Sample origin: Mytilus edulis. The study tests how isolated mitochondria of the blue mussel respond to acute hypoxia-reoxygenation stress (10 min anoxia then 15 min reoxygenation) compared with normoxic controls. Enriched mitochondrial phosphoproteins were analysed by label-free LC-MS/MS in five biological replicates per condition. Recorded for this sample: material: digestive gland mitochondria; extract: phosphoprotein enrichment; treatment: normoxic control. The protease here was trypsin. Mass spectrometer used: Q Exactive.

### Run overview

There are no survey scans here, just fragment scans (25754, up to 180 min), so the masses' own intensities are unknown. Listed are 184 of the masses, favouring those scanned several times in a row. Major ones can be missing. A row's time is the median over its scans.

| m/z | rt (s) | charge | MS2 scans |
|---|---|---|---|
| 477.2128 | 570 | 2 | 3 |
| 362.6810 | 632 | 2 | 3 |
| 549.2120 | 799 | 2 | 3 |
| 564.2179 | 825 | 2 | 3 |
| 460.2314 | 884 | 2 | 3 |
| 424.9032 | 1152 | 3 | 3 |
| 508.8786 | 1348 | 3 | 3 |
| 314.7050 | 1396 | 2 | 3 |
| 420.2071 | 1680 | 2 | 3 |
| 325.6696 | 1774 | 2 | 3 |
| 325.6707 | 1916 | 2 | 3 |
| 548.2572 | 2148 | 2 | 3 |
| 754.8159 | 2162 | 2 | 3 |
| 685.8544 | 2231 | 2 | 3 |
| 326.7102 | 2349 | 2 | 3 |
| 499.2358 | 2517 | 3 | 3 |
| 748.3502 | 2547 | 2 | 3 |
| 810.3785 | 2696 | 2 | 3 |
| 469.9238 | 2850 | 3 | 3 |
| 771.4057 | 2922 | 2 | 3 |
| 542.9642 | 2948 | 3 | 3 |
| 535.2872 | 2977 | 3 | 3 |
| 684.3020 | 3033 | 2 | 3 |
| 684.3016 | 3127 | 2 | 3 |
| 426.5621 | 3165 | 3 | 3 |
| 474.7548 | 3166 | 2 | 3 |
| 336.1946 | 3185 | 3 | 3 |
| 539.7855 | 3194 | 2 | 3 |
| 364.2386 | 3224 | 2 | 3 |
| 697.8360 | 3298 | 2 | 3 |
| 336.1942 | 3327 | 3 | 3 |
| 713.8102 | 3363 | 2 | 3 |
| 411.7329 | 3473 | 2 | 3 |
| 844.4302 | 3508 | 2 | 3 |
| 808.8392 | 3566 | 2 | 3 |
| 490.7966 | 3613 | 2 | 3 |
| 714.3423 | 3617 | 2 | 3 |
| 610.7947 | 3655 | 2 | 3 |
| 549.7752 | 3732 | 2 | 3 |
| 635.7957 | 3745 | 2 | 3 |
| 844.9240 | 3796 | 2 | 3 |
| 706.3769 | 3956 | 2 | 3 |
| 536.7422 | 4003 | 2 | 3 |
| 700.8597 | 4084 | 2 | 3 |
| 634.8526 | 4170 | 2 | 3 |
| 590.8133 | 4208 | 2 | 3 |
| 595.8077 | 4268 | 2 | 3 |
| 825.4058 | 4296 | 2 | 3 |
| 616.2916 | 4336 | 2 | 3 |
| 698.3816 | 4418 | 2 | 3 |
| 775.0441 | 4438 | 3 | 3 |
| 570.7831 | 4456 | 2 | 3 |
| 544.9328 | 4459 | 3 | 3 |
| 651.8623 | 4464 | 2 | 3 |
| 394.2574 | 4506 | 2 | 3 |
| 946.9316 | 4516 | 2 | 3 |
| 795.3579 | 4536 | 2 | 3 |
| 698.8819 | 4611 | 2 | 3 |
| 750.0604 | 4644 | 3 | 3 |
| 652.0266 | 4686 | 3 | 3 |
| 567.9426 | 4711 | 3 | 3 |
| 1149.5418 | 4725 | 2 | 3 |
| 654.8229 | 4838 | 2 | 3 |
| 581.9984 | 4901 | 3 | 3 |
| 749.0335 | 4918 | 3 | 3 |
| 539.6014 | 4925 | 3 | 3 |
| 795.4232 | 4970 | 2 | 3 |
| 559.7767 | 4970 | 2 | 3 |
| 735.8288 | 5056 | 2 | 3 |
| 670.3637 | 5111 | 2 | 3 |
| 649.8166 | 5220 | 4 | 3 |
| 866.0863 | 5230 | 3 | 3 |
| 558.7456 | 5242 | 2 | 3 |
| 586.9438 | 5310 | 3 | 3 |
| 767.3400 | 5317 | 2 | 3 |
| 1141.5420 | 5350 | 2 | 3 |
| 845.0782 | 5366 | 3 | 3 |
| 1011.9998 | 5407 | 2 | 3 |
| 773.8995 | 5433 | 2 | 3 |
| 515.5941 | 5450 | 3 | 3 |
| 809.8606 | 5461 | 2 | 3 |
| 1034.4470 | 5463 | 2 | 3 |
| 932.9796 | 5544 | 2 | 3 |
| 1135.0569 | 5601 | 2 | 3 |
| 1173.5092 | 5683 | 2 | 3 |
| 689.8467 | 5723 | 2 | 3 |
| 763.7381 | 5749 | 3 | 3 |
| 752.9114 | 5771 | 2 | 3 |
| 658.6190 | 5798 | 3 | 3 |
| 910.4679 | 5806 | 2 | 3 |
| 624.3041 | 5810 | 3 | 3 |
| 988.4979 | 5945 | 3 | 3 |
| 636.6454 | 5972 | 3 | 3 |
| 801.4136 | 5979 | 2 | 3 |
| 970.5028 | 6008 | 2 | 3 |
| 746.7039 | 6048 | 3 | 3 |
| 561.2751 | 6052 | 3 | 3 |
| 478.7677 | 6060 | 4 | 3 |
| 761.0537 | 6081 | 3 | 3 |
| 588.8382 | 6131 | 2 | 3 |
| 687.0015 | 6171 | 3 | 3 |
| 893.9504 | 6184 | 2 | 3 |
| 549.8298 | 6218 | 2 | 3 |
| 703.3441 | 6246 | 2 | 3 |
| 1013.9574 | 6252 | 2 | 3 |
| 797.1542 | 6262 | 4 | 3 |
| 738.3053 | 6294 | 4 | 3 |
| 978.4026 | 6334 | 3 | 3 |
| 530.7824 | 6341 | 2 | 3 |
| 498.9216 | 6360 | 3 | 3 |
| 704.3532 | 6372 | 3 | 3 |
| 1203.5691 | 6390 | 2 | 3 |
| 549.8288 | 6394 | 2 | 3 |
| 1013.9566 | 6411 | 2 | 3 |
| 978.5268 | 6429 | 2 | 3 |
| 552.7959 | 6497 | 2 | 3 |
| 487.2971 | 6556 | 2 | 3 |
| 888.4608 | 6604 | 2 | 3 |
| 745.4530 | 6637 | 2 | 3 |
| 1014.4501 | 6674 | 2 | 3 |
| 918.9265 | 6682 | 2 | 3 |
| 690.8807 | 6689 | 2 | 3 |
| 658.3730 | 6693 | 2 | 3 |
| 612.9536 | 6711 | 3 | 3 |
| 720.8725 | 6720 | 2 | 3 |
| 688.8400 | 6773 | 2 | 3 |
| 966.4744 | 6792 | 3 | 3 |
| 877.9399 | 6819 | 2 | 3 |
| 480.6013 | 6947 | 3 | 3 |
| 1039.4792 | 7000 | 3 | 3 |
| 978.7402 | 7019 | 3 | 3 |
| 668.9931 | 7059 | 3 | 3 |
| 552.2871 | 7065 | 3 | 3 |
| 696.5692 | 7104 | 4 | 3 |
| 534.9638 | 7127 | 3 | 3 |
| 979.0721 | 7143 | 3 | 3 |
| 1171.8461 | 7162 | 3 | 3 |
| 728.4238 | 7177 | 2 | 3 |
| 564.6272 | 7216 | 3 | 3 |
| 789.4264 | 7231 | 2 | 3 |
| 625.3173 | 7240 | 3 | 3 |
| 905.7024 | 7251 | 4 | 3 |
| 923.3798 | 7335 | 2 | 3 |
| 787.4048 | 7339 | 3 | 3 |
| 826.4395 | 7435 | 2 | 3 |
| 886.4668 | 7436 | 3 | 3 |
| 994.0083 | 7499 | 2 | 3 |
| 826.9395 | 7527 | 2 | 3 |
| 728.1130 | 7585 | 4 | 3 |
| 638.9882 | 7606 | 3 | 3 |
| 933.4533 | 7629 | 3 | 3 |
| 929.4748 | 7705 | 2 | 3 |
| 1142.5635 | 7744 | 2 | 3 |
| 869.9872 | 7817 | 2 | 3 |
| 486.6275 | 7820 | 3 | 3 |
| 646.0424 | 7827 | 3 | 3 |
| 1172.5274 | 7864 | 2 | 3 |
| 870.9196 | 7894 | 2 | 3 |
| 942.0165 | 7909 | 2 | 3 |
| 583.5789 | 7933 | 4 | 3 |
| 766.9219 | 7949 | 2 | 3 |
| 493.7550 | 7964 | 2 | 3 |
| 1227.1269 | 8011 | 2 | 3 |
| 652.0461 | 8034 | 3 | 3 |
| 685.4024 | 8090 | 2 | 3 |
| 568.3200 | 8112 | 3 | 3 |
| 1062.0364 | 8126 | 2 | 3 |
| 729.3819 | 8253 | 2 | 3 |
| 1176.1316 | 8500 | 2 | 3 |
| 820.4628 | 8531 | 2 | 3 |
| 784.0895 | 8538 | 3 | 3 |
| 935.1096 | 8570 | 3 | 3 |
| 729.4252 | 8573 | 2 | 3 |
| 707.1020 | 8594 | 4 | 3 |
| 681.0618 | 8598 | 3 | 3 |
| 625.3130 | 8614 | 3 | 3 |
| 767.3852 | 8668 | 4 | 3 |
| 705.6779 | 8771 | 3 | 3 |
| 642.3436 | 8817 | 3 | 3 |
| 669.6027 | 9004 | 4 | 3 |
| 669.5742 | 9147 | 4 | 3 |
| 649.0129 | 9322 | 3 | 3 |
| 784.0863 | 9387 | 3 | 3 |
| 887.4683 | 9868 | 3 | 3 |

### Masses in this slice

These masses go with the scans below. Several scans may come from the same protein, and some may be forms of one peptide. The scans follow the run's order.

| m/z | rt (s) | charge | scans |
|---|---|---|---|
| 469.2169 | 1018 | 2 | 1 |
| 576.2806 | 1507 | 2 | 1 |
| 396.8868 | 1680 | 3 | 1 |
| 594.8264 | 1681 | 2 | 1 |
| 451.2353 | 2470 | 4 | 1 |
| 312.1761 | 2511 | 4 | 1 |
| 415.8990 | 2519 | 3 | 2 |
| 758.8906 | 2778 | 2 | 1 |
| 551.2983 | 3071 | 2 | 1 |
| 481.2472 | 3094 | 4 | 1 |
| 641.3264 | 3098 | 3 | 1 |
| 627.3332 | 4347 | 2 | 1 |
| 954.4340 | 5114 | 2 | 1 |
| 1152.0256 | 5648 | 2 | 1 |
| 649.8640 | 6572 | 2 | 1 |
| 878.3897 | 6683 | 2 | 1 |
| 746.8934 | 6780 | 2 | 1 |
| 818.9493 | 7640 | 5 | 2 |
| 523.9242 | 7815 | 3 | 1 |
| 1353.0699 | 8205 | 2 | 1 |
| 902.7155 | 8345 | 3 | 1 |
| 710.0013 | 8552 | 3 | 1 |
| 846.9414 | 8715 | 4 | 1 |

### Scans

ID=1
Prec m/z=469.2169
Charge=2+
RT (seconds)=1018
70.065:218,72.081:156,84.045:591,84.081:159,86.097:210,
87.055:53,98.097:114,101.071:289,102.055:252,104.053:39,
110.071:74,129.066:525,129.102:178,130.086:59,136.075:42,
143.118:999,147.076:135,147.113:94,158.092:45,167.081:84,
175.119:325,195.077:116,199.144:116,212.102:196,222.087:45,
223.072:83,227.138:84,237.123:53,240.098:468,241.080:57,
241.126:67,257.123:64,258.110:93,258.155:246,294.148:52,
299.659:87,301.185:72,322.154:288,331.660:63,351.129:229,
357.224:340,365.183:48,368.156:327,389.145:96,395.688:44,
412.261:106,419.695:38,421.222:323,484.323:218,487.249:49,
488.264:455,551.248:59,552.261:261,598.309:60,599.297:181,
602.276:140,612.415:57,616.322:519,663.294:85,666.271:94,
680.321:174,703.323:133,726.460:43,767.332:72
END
Possible sequences:
1. EQQMVM(+15.99)R (confidence 90%)
From: SEC61A (MEDL_19466, A0A8S3R770)
Peak labels:
72.081	immonium V
84.045	immonium E-H2O
101.071	immonium Q
102.055	a1
104.053	immonium M
158.092	y1-NH3
175.119	y1
240.098	b2-H2O
241.080	b2-NH3
258.110	b2
258.155	y2-CH4SO
322.154	y2
357.224	y3-CH4SO
368.156	b3-H2O
421.222	y3
488.264	y4-CH4SO
552.261	y4
616.322	y5-CH4SO
663.294	y5-NH3
680.321	y5

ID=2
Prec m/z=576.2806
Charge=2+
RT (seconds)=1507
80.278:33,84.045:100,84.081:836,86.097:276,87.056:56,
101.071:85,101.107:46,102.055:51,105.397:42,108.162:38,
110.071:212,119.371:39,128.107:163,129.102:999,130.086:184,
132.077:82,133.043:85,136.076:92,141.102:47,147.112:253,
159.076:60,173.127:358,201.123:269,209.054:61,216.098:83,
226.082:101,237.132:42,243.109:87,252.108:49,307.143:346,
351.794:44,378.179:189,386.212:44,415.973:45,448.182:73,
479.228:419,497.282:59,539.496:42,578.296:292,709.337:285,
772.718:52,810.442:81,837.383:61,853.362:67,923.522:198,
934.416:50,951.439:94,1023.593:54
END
Possible sequences:
1. VTNQMVTAC(+57.02)K (confidence 99%)
From: DNAH (MEDL_47557, A0A8S3TML9)
Peak labels:
84.045	immonium Q-NH3
84.081	immonium K-NH3
87.056	immonium N
101.071	immonium Q
101.107	immonium K
129.102	y1-H2O
130.086	y1-NH3
133.043	immonium C(cam)
147.112	y1
173.127	a2
201.123	b2
307.143	y2
378.179	y3
479.228	y4
578.296	y5
709.337	y6
934.416	y8-NH3
951.439	y8

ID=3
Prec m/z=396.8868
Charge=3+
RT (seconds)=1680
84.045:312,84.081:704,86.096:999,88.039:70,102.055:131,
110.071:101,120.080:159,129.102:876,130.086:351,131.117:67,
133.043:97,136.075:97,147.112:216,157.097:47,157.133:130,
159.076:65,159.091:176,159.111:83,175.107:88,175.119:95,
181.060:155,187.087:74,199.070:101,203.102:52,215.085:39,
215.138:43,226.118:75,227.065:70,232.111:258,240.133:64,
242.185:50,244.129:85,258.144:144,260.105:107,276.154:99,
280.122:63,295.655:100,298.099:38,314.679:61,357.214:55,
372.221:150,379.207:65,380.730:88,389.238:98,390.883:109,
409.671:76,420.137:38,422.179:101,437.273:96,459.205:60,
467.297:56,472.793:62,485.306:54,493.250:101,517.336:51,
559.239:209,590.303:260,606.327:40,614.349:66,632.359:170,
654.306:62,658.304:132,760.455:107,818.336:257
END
Possible sequences:
1. EDALKDKIEK (confidence 99%)
From: HSP90B (MEDL_30224, A0A8S3SEB5)
Peak labels:
84.045	immonium E-H2O
84.081	immonium K-NH3
86.096	immonium L/I
88.039	immonium D
102.055	a1
129.102	y1-H2O
130.086	y1-NH3
147.112	y1
227.065	b2-H2O
258.144	y2-H2O
276.154	y2
298.099	b3-H2O
357.214	int(LKD)
372.221	y6-NH3++
380.730	y6++
389.238	y3
390.883	precursor-H2O+++
437.273	y7++
472.793	y8++
485.306	int(LKDK)
517.336	y4
614.349	y5-H2O
632.359	y5
654.306	b6-H2O
760.455	y6

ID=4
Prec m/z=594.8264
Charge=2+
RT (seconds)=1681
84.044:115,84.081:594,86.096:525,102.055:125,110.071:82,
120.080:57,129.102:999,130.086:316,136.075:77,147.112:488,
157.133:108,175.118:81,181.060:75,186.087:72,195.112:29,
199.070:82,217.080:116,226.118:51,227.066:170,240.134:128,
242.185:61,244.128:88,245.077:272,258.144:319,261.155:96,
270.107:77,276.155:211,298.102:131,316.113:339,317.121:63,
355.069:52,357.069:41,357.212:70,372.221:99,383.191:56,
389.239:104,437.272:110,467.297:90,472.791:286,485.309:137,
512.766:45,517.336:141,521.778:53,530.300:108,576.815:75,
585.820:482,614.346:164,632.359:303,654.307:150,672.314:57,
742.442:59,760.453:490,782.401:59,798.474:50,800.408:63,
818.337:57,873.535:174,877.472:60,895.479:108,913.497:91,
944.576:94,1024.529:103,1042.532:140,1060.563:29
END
Same neutral mass as scan 3, at another charge and at about the same time. The peaks in common include that scan's y1, y2, y3, y4, y5, y6, y7++ and y8++.
Possible sequences:
1. EDALKDKIEK (confidence 99%)
From: HSP90B (MEDL_30224, A0A8S3SEB5)
Peak labels:
84.044	immonium E-H2O
84.081	immonium K-NH3
86.096	immonium L/I
102.055	a1
129.102	y1-H2O
130.086	y1-NH3
147.112	y1
217.080	a2
227.066	b2-H2O
242.185	int(LK)
244.128	int(KD)
245.077	b2
258.144	y2-H2O
276.155	y2
298.102	b3-H2O
316.113	b3
357.212	int(LKD)
372.221	y6-NH3++
389.239	y3
437.272	y7++
472.791	y8++
485.309	int(LKDK)
512.766	b9-H2O++
517.336	y4
521.778	b9++
530.300	y9++
585.820	precursor-H2O++
614.346	y5-H2O
632.359	y5
654.307	b6-H2O
672.314	b6
742.442	y6-H2O
760.453	y6
782.401	b7-H2O
800.408	b7
873.535	y7
895.479	b8-H2O
913.497	b8
944.576	y8
1024.529	b9-H2O
1042.532	b9

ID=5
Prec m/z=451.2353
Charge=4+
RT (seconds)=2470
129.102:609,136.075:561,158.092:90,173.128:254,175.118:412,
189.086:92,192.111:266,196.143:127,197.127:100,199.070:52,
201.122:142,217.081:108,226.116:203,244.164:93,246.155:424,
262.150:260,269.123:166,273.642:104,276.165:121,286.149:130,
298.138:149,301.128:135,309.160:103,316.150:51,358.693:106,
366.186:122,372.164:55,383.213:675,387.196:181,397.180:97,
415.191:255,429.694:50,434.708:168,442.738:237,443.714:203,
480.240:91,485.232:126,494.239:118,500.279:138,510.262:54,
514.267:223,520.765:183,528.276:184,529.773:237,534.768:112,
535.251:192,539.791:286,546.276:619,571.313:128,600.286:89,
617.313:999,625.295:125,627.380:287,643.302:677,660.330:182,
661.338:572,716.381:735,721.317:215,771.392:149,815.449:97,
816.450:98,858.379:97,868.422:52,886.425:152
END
Possible sequences:
1. EREIDKDTVVAYHAR (confidence 99%)
From: Uncharacterized protein (MEDL_20850, A0A8S3RHM0)
Peak labels:
136.075	immonium Y
158.092	y1-NH3
173.128	int(TV-CO)
175.118	y1
189.086	int(DT-CO)
192.111	y3++
199.070	int(DT-H2O)
201.122	int(TV)
217.081	int(DT)
246.155	y2
269.123	b2-NH3
273.642	y4++
286.149	b2
298.138	int(DTV-H2O)
301.128	int(YH)
309.160	y5++
316.150	int(DTV)
358.693	y6++
366.186	y3-NH3
372.164	int(AYH)
383.213	y3
387.196	a3
397.180	b3-H2O
415.191	b3
434.708	b7-H2O++
443.714	b7++
485.232	b8-H2O++
494.239	b8++
500.279	a4
510.262	b4-H2O
528.276	b4
534.768	b9-H2O++
546.276	y4
571.313	y10-H2O++
600.286	y5-NH3
617.313	y5
625.295	b5-H2O
643.302	b5
716.381	y6
771.392	b6
815.449	y7
816.450	y7 13C
886.425	b7

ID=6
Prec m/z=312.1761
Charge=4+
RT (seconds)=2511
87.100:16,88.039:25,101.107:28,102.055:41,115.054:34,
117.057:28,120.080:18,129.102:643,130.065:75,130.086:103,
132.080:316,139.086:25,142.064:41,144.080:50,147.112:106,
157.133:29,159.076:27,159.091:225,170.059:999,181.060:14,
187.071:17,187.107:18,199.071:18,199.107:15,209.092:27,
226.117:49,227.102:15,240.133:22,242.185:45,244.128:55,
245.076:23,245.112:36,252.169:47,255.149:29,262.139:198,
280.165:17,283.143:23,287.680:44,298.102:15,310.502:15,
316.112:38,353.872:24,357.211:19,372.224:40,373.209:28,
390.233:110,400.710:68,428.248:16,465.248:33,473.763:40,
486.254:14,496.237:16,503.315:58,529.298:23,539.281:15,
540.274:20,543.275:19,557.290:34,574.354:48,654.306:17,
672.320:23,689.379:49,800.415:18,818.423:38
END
Possible sequences:
1. WLKEDALKDK (confidence 99%)
From: HSP90B (MEDL_30224, A0A8S3SEB5)
Peak labels:
88.039	immonium D
101.107	immonium K
102.055	immonium E
129.102	y1-H2O
130.086	y1-NH3
147.112	y1
159.091	immonium W
187.107	y3-NH3++
244.128	y2-H2O
245.112	y2-NH3
262.139	y2
287.680	y5++
298.102	int(EDA-H2O)
316.112	int(EDA)
353.872	y9+++
357.211	int(LKD)
372.224	y3-H2O
373.209	y3-NH3
390.233	y3
400.710	y7-H2O++
428.248	int(DALK)
465.248	y8-NH3++
473.763	y8++
486.254	int(LKED)
503.315	y4
540.274	b4-NH3
574.354	y5
689.379	y6
800.415	y7-H2O
818.423	y7

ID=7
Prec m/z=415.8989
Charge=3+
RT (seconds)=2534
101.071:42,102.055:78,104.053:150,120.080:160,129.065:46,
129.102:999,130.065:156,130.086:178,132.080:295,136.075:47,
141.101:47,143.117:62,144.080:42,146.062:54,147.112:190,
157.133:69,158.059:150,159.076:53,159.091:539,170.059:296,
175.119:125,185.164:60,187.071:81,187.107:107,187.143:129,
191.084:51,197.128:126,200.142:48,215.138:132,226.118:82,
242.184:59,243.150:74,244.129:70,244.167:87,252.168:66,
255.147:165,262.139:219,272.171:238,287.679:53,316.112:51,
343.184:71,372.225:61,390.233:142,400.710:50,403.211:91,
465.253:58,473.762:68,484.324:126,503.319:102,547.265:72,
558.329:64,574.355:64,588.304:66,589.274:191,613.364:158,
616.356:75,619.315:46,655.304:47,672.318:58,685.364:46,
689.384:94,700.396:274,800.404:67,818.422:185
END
Same neutral mass as scan 6, in a different charge state and at about the same time. The peaks in common include scan 6's y2, y3, y4, y5, y5++, y6, y7 and y8++.
Possible sequences:
1. WLKEDALKDK (confidence 99%)
From: HSP90B (MEDL_30224, A0A8S3SEB5)
Peak labels:
102.055	immonium E
129.102	y1-H2O
130.086	y1-NH3
147.112	y1
159.091	immonium W
187.107	y3-NH3++
244.129	y2-H2O
262.139	y2
272.171	a2
287.679	y5++
316.112	int(EDA)
372.225	y3-H2O
390.233	y3
400.710	y7-H2O++
465.253	y8-NH3++
473.762	y8++
503.319	y4
574.355	y5
655.304	b5-NH3
689.384	y6
818.422	y7

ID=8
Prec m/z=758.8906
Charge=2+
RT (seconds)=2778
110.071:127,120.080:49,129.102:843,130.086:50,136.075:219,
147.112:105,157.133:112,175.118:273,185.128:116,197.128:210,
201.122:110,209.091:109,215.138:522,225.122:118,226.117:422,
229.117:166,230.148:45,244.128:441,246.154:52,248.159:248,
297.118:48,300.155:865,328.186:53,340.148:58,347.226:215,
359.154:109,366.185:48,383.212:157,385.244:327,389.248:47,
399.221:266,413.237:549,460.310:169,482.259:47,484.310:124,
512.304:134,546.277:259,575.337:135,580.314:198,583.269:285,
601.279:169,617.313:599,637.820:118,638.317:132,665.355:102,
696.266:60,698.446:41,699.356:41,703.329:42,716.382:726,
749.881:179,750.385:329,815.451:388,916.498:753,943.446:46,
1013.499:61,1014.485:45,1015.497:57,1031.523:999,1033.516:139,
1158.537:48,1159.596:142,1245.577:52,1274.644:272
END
Compared with scan 5, this peptide measures about 285.15 Da lighter. Recurring here: scan 5's y1, y2, y3, y4, y5, y6 and y7. Shifted by that mass: scan 5's b7 to 601.279 (b5 here).
Possible sequences:
1. EIDKDTVVAYHAR (confidence 99%)
From: Uncharacterized protein (MEDL_20850, A0A8S3RHM0)
Peak labels:
110.071	immonium H
136.075	immonium Y
175.118	y1
201.122	int(TV)
215.138	a2
225.122	b2-H2O
229.117	int(ID)
244.128	int(DK)
246.154	y2
340.148	b3-H2O
359.154	int(DKD)
366.185	y3-NH3
383.212	y3
546.277	y4
580.314	y10++
583.269	b5-H2O
601.279	b5
617.313	y5
637.820	y11++
638.317	y11++ 13C
699.356	y6-NH3
716.382	y6
749.881	precursor-H2O++
815.451	y7
916.498	y8
1031.523	y9
1274.644	y11

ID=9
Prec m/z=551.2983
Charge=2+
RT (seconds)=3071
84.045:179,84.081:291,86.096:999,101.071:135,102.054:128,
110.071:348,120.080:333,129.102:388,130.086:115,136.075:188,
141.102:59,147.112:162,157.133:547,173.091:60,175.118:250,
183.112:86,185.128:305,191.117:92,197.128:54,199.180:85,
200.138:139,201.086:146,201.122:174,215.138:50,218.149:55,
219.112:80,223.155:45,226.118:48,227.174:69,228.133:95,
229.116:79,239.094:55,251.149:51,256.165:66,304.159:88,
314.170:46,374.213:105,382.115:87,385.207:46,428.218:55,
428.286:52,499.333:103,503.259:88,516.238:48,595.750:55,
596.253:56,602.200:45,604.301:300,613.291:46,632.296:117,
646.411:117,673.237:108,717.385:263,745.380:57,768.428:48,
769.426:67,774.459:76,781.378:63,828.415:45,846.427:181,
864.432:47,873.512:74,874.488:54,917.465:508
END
Possible sequences:
1. AIAELTEAQR (confidence 99%)
From: MAP3K7IP1 (MEDL_47648, A0A8S3TMV6)
Peak labels:
84.045	immonium E-H2O
86.096	immonium L/I
101.071	immonium Q
102.054	immonium E
157.133	a2
173.091	int(AE-CO)
175.118	y1
185.128	b2
197.128	int(LT-H2O)
201.086	int(AE)
215.138	int(LT)
256.165	b3
314.170	int(IAE)
374.213	y3
385.207	b4
503.259	y4
604.301	y5
717.385	y6
828.415	y7-H2O
846.427	y7
917.465	y8

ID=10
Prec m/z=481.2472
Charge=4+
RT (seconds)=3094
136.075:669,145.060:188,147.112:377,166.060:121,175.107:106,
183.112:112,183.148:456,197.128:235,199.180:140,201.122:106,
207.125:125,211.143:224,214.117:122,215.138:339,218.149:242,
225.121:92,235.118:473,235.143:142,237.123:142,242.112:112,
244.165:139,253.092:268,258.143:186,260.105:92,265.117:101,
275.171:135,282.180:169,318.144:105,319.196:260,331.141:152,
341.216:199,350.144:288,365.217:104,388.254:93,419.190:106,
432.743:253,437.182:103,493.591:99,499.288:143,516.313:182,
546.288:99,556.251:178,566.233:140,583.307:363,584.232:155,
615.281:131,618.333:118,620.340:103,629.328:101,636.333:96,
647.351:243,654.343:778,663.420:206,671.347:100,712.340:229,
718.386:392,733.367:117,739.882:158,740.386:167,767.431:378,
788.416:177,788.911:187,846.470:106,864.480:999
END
Possible sequences:
1. SGTTPHDSFKPLATYTAK (confidence 99%)
From: Uncharacterized protein (MEDL_20850, A0A8S3RHM0)
Peak labels:
136.075	immonium Y
145.060	b2
147.112	y1
183.148	int(PL-CO)
201.122	y2-NH3
207.125	int(PH-CO)
211.143	int(PL)
218.149	y2
235.118	int(PH)
237.123	int(TY-CO)
253.092	int(HD)
265.117	int(TY)
282.180	int(PLA)
319.196	y3
350.144	int(PHD)
432.743	y8++
493.591	y13+++
546.288	int(PLATY)
583.307	y5
636.333	y6-H2O
654.343	y6
671.347	y12++
712.340	b14-NH3++
739.882	y13++
740.386	y13++ 13C
767.431	y7
788.416	y14++
788.911	y14++ 13C
846.470	y8-H2O
864.480	y8

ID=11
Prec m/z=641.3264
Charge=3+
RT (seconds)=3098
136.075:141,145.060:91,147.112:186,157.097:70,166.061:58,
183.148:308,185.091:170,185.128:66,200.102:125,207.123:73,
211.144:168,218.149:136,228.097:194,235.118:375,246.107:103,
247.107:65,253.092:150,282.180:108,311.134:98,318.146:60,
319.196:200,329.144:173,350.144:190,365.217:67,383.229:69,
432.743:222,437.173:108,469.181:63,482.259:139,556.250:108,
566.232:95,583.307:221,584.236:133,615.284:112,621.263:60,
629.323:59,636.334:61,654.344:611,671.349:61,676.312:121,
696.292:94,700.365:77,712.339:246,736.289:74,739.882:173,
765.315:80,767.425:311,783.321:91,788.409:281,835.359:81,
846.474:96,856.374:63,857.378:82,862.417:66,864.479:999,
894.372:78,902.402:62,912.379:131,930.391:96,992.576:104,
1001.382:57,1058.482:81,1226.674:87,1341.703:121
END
Same neutral mass as scan 10, in a different charge state and at about the same time. Recurring here: scan 10's y5, y6, y7, y8, y8++, y12++, y13++ and y14++.
Possible sequences:
1. SGTTPHDSFKPLATYTAK (confidence 99%)
From: Uncharacterized protein (MEDL_20850, A0A8S3RHM0)
Peak labels:
136.075	immonium Y
145.060	b2
147.112	y1
183.148	int(PL-CO)
185.128	int(LA)
207.123	int(PH-CO)
211.144	int(PL)
218.149	y2
228.097	b3-H2O
235.118	int(PH)
246.107	b3
253.092	int(HD)
282.180	int(PLA)
319.196	y3
329.144	b4-H2O
350.144	int(PHD)
383.229	int(PLAT)
432.743	y8++
437.173	int(PHDS)
482.259	y4
583.307	y5
636.334	y6-H2O
654.344	y6
671.349	y12++
696.292	b7
712.339	b14-NH3++
739.882	y13++
765.315	b8-H2O
767.425	y7
783.321	b8
788.409	y14++
846.474	y8-H2O
864.479	y8
902.402	a9
912.379	b9-H2O
930.391	b9
992.576	y9
1058.482	b10
1226.674	y11
1341.703	y12

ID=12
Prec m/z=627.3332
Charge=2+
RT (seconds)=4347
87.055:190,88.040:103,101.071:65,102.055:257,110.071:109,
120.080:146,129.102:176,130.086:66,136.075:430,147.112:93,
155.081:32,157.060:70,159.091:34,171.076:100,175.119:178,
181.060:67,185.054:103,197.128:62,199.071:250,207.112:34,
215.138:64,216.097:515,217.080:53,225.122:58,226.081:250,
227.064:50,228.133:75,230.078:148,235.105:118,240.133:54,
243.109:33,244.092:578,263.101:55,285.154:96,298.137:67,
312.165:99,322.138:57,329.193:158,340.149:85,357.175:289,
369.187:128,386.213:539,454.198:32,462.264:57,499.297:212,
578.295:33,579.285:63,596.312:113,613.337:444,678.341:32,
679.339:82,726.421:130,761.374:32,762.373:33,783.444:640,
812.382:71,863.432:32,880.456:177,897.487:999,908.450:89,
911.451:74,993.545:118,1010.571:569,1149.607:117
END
Possible sequences:
1. NELNGLNLGPGR (confidence 99%)
From: Uncharacterized protein (MEDL_20850, A0A8S3RHM0)
Peak labels:
87.055	a1
102.055	immonium E
155.081	int(GP)
175.119	y1
216.097	a2
226.081	b2-H2O
227.064	b2-NH3
228.133	int(LN)
244.092	b2
285.154	int(LNG)
312.165	y3-NH3
329.193	y3
340.149	b3-NH3
357.175	b3
369.187	y4-NH3
386.213	y4
499.297	y5
596.312	y6-NH3
613.337	y6
726.421	y7
783.444	y8
880.456	y9-NH3
897.487	y9
908.450	b9-NH3
993.545	y10-NH3
1010.571	y10

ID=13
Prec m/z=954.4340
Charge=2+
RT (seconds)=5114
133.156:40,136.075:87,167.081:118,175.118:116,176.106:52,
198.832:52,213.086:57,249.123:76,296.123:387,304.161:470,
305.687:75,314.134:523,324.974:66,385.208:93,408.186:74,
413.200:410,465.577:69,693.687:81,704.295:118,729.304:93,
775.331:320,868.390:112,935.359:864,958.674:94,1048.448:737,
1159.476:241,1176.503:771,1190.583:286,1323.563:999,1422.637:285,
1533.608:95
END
Possible sequences:
1. TAPSEVFQLC(+57.02)AGNNDER (confidence 99%)
From: ARHGAP22_24_25 (MEDL_7274, A0A8S3QBJ0)
Peak labels:
175.118	y1
296.123	int(PSE-H2O)
304.161	y2
314.134	int(PSE)
413.200	int(PSEV)
704.295	y6
775.331	y7
868.390	y15++
935.359	y8
1048.448	y9
1159.476	y10-NH3
1176.503	y10
1323.563	y11
1422.637	y12

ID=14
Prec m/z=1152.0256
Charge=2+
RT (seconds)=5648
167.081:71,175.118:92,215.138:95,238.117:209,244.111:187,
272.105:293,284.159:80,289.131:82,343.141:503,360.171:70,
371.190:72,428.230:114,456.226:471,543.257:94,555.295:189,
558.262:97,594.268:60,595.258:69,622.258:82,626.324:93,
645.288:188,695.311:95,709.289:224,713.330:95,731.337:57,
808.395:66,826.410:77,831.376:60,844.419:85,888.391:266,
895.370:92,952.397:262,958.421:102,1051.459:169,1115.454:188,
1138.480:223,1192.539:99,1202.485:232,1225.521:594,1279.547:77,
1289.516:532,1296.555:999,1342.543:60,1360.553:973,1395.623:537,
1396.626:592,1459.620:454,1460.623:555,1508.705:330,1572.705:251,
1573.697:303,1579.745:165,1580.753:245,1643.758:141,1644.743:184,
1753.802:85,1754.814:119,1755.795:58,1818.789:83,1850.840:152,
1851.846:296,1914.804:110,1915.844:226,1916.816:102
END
Possible sequences:
1. LTSSPC(+71.04)ALVASSYGWSGNM(+15.99)ER (confidence 75%)
2. none of these (confidence 25%)
From: HSP90B (MEDL_30224, A0A8S3SEB5), if the peptide is right
Peak labels:
175.118	y1
215.138	b2
284.159	b3-H2O
343.141	int(PC(+71.04)A)
371.190	b4-H2O
456.226	int(PC(+71.04)AL)
555.295	int(PC(+71.04)ALV)
558.262	y5-CH4SO
622.258	y5
645.288	y6-CH4SO
709.289	y6
713.330	b7-H2O
731.337	b7
826.410	b8-H2O
831.376	y7-CH4SO
844.419	b8
888.391	y8-CH4SO
895.370	y7
952.397	y8
1051.459	y9-CH4SO
1115.454	y9
1138.480	y10-CH4SO
1202.485	y10
1225.521	y11-CH4SO
1289.516	y11
1296.555	y12-CH4SO
1342.543	y12-H2O
1360.553	y12
1395.623	y13-CH4SO
1396.626	y13-CH4SO 13C
1459.620	y13
1460.623	y13 13C
1508.705	y14-CH4SO
1572.705	y14
1573.697	y14 13C
1579.745	y15-CH4SO
1580.753	y15-CH4SO 13C
1850.840	y17-CH4SO
1851.846	y17-CH4SO 13C

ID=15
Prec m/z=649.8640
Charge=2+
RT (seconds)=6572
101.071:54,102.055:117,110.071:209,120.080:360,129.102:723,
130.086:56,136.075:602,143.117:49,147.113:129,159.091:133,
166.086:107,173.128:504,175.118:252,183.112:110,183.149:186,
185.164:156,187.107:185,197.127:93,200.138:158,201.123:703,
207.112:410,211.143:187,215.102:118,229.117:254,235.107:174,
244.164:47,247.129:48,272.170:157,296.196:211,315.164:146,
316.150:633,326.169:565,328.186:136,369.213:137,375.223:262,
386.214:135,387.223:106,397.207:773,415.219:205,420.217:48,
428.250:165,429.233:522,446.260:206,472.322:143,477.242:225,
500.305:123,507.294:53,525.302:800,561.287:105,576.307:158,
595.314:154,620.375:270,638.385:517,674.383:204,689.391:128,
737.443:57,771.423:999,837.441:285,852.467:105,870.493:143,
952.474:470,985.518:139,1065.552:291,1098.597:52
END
Possible sequences:
1. LSLDVPLDAKID (confidence 99%)
From: HSP90B (MEDL_30224, A0A8S3SEB5)
Peak labels:
173.128	a2
183.112	b2-H2O
201.123	b2
229.117	y2-H2O
247.129	y2
296.196	b3-H2O
315.164	int(DAK)
316.150	int(SLD)
326.169	int(PLD)
328.186	int(LDV)
375.223	y3
386.214	y7++
397.207	int(PLDA)
415.219	int(SLDV)
428.250	y4-H2O
429.233	b4
446.260	y4
525.302	int(PLDAK)
561.287	y5
638.385	int(PLDAKI)
771.423	y7
870.493	y8
985.518	y9
1098.597	y10

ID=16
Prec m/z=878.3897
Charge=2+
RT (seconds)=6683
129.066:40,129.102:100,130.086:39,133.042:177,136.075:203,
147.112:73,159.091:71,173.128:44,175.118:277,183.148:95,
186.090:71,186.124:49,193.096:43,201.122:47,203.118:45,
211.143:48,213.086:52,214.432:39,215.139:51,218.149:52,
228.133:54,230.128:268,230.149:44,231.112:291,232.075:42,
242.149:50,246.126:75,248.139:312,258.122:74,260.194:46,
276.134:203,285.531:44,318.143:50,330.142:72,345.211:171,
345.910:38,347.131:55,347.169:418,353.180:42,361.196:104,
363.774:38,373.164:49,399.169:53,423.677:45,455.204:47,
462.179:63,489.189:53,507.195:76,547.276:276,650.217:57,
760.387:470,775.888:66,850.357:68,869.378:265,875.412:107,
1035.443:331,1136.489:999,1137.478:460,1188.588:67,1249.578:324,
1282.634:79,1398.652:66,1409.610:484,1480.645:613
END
Possible sequences:
1. QFAC(+57.02)ITC(+57.02)DNVWWR (confidence 99%)
From: Repressor of yield of DENV protein homolog (MEDL_12062, A0A8S3QQI5)
Peak labels:
133.042	immonium C(cam)
159.091	immonium W
175.118	y1
215.139	int(IT)
232.075	int(AC(+57.02))
248.139	a2
258.122	b2-H2O
276.134	b2
330.142	b3-NH3
347.169	b3
361.196	y2
373.164	int(WW)
489.189	b4-H2O
507.195	b4
547.276	y3
760.387	y5
869.378	precursor-H2O++
875.412	y6
1035.443	y7
1136.489	y8
1249.578	y9
1409.610	y10
1480.645	y11

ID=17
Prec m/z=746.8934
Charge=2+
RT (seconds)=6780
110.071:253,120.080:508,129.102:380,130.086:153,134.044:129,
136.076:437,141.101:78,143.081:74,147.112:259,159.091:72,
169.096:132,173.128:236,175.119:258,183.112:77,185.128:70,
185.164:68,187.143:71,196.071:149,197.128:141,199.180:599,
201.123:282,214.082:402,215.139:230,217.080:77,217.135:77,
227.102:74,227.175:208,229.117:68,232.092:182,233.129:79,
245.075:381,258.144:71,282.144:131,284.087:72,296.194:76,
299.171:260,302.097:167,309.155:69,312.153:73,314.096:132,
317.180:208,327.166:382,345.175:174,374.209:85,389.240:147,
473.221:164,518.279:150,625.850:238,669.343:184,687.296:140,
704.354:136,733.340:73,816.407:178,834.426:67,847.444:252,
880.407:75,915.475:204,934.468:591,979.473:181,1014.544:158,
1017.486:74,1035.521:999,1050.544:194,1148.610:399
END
Possible sequences:
1. GSSLLTSVTEELEK (confidence 99%)
From: ARHGAP22_24_25 (MEDL_7274, A0A8S3QBJ0)
Peak labels:
129.102	y1-H2O
130.086	y1-NH3
147.112	y1
214.082	b3-H2O
232.092	b3
258.144	y2-H2O
317.180	a4
327.166	b4-H2O
345.175	b4
389.240	y3
473.221	int(TEEL)
518.279	y4
847.444	y7
934.468	y8
1035.521	y9
1148.610	y10

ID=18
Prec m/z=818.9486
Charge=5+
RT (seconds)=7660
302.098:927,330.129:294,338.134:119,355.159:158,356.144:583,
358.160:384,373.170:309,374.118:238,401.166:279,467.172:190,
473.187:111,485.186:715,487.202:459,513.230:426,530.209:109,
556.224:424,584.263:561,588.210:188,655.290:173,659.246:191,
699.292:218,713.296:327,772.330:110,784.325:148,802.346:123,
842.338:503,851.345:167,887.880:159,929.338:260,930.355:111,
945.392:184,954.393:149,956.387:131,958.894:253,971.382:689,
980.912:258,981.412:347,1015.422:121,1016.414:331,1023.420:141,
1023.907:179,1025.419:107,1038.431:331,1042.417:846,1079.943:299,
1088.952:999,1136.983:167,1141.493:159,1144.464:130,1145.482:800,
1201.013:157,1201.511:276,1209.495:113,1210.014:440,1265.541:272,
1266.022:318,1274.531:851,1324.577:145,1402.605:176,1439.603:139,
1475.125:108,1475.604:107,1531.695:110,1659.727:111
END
Possible sequences:
1. IDEEPEEEAVADDVEEITDADDEKKEESTEDAHDEL with an M+2 precursor (confidence 99%)
From: HSP90B (MEDL_30224, A0A8S3SEB5)
Peak labels:
302.098	int(ADD)
330.129	int(EEA)
338.134	int(EEP-H2O)
355.159	int(DEK-H2O)
356.144	int(EEP)
358.160	b3
373.170	int(DEK)
374.118	int(DEE)
401.166	int(VADD)
473.187	int(DVEE)
485.186	int(EEPE)
487.202	b4
513.230	y4
556.224	int(PEEEA)
655.290	int(PEEEAV)
699.292	y6
713.296	b6
842.338	b7
887.880	y15++
945.392	y16++
971.382	b8
980.912	y17++
981.412	y17++ 13C
1016.414	y9
1038.431	y18++
1042.417	b9
1079.943	y19-H2O++
1088.952	y19++
1136.983	y20-NH3++
1141.493	b10
1145.482	y20++
1201.013	y21-H2O++
1201.511	y32+++
1210.014	y21++
1265.541	y22-H2O++
1266.022	y22-NH3++
1274.531	y22++
1402.605	y12
1659.727	y14

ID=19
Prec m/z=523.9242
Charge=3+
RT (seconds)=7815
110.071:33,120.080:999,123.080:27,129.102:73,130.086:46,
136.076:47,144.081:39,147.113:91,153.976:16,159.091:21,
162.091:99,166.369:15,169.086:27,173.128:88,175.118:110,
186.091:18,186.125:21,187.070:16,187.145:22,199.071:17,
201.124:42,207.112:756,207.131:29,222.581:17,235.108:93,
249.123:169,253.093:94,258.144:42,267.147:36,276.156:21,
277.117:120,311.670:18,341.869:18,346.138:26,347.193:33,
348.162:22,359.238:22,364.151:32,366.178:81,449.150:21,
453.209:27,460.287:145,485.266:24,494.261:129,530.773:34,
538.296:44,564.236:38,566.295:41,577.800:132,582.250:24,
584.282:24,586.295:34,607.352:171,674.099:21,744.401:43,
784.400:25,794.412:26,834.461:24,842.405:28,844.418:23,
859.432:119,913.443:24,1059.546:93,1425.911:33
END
Possible sequences:
1. SFFESIDHIFAEK (confidence 98%)
From: MAP3K7IP1 (MEDL_47648, A0A8S3TMV6)
Peak labels:
110.071	immonium H
120.080	immonium F
129.102	y1-H2O
130.086	y1-NH3
147.113	y1
173.128	int(SI-CO)
201.124	int(SI)
207.112	a2
235.108	b2
249.123	int(FE-CO)
253.093	int(DH)
258.144	y2-H2O
276.156	y2
277.117	int(FE)
346.138	int(FES-H2O)
347.193	y3
364.151	int(FES)
366.178	int(IDH)
453.209	int(SIDH)
494.261	y4
744.401	y6
842.405	y7-NH3
859.432	y7
1059.546	y9

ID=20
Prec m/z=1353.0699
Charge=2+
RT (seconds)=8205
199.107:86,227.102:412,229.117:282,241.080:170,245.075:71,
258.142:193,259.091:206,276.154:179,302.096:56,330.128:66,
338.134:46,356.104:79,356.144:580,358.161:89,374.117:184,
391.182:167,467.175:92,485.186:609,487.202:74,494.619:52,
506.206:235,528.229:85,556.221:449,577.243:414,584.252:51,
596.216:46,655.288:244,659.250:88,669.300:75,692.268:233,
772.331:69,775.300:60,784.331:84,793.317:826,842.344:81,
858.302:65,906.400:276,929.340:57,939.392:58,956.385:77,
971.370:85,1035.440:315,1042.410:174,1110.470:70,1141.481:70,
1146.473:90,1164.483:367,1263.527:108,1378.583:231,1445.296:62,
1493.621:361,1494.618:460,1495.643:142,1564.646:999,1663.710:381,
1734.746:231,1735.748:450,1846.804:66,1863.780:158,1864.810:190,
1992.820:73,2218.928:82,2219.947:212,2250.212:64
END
Possible sequences:
1. IDEEPEEEAVADDVEEITDADDEK (confidence 99%)
From: HSP90B (MEDL_30224, A0A8S3SEB5)
Peak labels:
199.107	int(EP-CO)
227.102	int(EP)
229.117	b2
241.080	int(EE-H2O)
245.075	int(DE)
258.142	y2-H2O
259.091	int(EE)
276.154	y2
302.096	int(ADD)
330.128	int(EEA)
338.134	int(EEP-H2O)
356.104	int(DEE-H2O)
356.144	int(EEP)
358.161	b3
374.117	int(DEE)
391.182	y3
485.186	int(EEPE)
487.202	b4
506.206	y4
556.221	int(PEEEA)
577.243	y5
584.252	b5
655.288	int(PEEEAV)
692.268	y6
775.300	y7-H2O
793.317	y7
842.344	b7
906.400	y8
971.370	b8
1035.440	y9
1042.410	b9
1141.481	b10
1146.473	y10-H2O
1164.483	y10
1378.583	y12
1493.621	y13
1494.618	y13 13C
1564.646	y14
1663.710	y15
1734.746	y16
1735.748	y16 13C
1863.780	y17
1992.820	y18
2218.928	y20
2219.947	y20 13C

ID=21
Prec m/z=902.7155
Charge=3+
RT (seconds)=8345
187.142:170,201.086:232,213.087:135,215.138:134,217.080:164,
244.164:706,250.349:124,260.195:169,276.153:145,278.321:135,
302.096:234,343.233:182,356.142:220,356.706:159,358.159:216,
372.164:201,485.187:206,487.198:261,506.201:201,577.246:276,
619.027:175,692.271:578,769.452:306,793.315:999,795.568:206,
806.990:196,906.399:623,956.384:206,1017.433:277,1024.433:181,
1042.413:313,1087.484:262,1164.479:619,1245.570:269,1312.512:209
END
Possible sequences:
1. IDEEPEEEAVADDVEEITDADDEK with an M+1 precursor (confidence 90%)
From: HSP90B (MEDL_30224, A0A8S3SEB5)
Peak labels:
187.142	int(IT-CO)
201.086	int(EA)
215.138	int(IT)
217.080	int(TD)
276.153	y2
302.096	int(ADD)
356.142	int(EEP)
358.159	b3
485.187	int(EEPE)
487.198	b4
506.201	y4
577.246	y5
692.271	y6
793.315	y7
906.399	y8
1017.433	y9-H2O
1042.413	b9
1164.479	y10

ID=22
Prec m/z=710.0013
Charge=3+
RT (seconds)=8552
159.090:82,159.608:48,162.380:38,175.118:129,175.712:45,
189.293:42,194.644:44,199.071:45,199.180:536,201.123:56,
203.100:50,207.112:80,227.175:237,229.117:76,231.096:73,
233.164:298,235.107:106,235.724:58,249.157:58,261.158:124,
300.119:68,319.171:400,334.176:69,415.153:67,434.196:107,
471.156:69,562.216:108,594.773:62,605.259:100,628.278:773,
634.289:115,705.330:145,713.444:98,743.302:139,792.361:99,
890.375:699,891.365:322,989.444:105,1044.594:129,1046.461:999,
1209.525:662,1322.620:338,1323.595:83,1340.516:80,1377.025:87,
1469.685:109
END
Possible sequences:
1. LLDTESFLYGVFDGHDGSR (confidence 99%)
From: MAP3K7IP1 (MEDL_47648, A0A8S3TMV6)
Peak labels:
175.118	y1
199.180	a2
201.123	int(LD-CO)
203.100	int(TE-CO)
207.112	int(SF-CO)
227.175	b2
229.117	int(LD)
231.096	int(TE)
233.164	int(FL-CO)
235.107	int(SF)
261.158	int(FL)
319.171	y3
334.176	int(LYG)
434.196	y4
605.259	y11++
628.278	y6
743.302	y7
890.375	y8
989.444	y9
1046.461	y10
1209.525	y11
1322.620	y12
1469.685	y13

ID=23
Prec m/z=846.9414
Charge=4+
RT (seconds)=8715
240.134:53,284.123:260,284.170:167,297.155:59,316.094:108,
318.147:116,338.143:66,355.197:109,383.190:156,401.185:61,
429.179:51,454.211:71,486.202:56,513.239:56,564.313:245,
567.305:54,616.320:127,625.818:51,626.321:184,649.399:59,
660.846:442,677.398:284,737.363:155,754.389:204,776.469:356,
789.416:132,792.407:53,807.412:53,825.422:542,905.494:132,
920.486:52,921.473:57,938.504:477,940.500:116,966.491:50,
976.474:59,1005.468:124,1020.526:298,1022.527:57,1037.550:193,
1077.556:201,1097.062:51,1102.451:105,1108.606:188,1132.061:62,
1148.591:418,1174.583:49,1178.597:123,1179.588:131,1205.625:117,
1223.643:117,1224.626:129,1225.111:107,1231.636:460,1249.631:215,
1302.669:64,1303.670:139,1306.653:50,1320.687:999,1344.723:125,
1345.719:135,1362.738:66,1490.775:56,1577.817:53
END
Possible sequences:
1. LIAEHLVEDGATLQM(+15.99)GIGSIPDAVLAQLNDHK (confidence 99%)
From: 4-hydroxybutyrate coenzyme A transferase (MEDL_55371, A0A8S3UIK1)
Peak labels:
284.123	int(PDA)
284.170	y2
318.147	int(M(+15.99)GI)
338.143	int(AEH)
355.197	int(GSIP)
383.190	int(PDAV)
513.239	y4
564.313	b5
616.320	b12-H2O++
626.321	y5
649.399	a6
660.846	y12++
677.398	b6
737.363	y6-NH3
754.389	y6
776.469	b7
789.416	y15++
807.412	y7-H2O
825.422	y7
905.494	b8
920.486	y8-H2O
921.473	y8-NH3
938.504	y8
976.474	b19++
1020.526	b9
1077.556	b10
1108.606	y10
1148.591	b11
1174.583	b23++
1205.625	y11-H2O
1223.643	y11
1231.636	b12-H2O
1249.631	b12
1302.669	y12-H2O
1303.670	y12-NH3
1320.687	y12
1344.723	b13-H2O
1345.719	b13-H2O 13C
1362.738	b13
1490.775	b14
1577.817	y15

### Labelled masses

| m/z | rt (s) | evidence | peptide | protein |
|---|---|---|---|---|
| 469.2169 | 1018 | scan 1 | EQQMVM(+15.99)R | SEC61A (A0A8S3R770) |
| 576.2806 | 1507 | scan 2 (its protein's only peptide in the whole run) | VTNQMVTAC(+57.02)K | DNAH (A0A8S3TML9) (rests on one peptide) |
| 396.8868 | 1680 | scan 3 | EDALKDKIEK | HSP90B (A0A8S3SEB5) |
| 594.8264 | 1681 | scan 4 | EDALKDKIEK | HSP90B (A0A8S3SEB5) |
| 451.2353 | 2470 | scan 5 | EREIDKDTVVAYHAR | Uncharacterized protein (A0A8S3RHM0) |
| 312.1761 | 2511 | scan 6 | WLKEDALKDK | HSP90B (A0A8S3SEB5) |
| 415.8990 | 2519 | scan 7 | WLKEDALKDK | HSP90B (A0A8S3SEB5) |
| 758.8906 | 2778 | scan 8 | EIDKDTVVAYHAR | Uncharacterized protein (A0A8S3RHM0) |
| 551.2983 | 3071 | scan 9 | AIAELTEAQR | MAP3K7IP1 (A0A8S3TMV6) |
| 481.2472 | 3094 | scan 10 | SGTTPHDSFKPLATYTAK | Uncharacterized protein (A0A8S3RHM0) |
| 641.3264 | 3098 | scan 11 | SGTTPHDSFKPLATYTAK | Uncharacterized protein (A0A8S3RHM0) |
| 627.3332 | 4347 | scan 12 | NELNGLNLGPGR | Uncharacterized protein (A0A8S3RHM0) |
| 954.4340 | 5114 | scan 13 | TAPSEVFQLC(+57.02)AGNNDER | ARHGAP22_24_25 (A0A8S3QBJ0) |
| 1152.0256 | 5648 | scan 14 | LTSSPC(+71.04)ALVASSYGWSGNM(+15.99)ER (uncertain) | HSP90B (A0A8S3SEB5), if the peptide is right |
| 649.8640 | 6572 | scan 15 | LSLDVPLDAKID | HSP90B (A0A8S3SEB5) |
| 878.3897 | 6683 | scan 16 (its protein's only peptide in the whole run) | QFAC(+57.02)ITC(+57.02)DNVWWR | Repressor of yield of DENV protein homolog (A0A8S3QQI5) (rests on one peptide) |
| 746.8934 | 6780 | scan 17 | GSSLLTSVTEELEK | ARHGAP22_24_25 (A0A8S3QBJ0) |
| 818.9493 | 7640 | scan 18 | IDEEPEEEAVADDVEEITDADDEKKEESTEDAHDEL with an M+2 precursor | HSP90B (A0A8S3SEB5) |
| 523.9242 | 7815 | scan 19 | SFFESIDHIFAEK | MAP3K7IP1 (A0A8S3TMV6) |
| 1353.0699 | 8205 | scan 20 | IDEEPEEEAVADDVEEITDADDEK | HSP90B (A0A8S3SEB5) |
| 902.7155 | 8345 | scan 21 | IDEEPEEEAVADDVEEITDADDEK with an M+1 precursor | HSP90B (A0A8S3SEB5) |
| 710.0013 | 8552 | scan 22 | LLDTESFLYGVFDGHDGSR | MAP3K7IP1 (A0A8S3TMV6) |
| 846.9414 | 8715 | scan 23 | LIAEHLVEDGATLQM(+15.99)GIGSIPDAVLAQLNDHK | 4-hydroxybutyrate coenzyme A transferase (A0A8S3UIK1) |

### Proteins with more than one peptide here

- Scans 3, 4, 6, 7, 15, 18, 20 and 21: 5 peptides of HSP90B (MEDL_30224, A0A8S3SEB5). These scans cover residues 284-296 and 385-430 of its 430 residues. Scan 14 may belong here too.
- Scans 5, 8, 10, 11 and 12: 4 peptides of Uncharacterized protein (MEDL_20850, A0A8S3RHM0). These scans cover residues 5-19, 26-37 and 141-158 of its 385 residues.
- Scans 9, 19 and 22: 3 peptides of MAP3K7IP1 (MEDL_47648, A0A8S3TMV6). These scans cover residues 65-83, 124-136 and 528-537 of its 567 residues.
- Scans 13 and 17: 2 peptides of ARHGAP22_24_25 (MEDL_7274, A0A8S3QBJ0). These scans cover residues 32-48 and 322-335 of its 533 residues.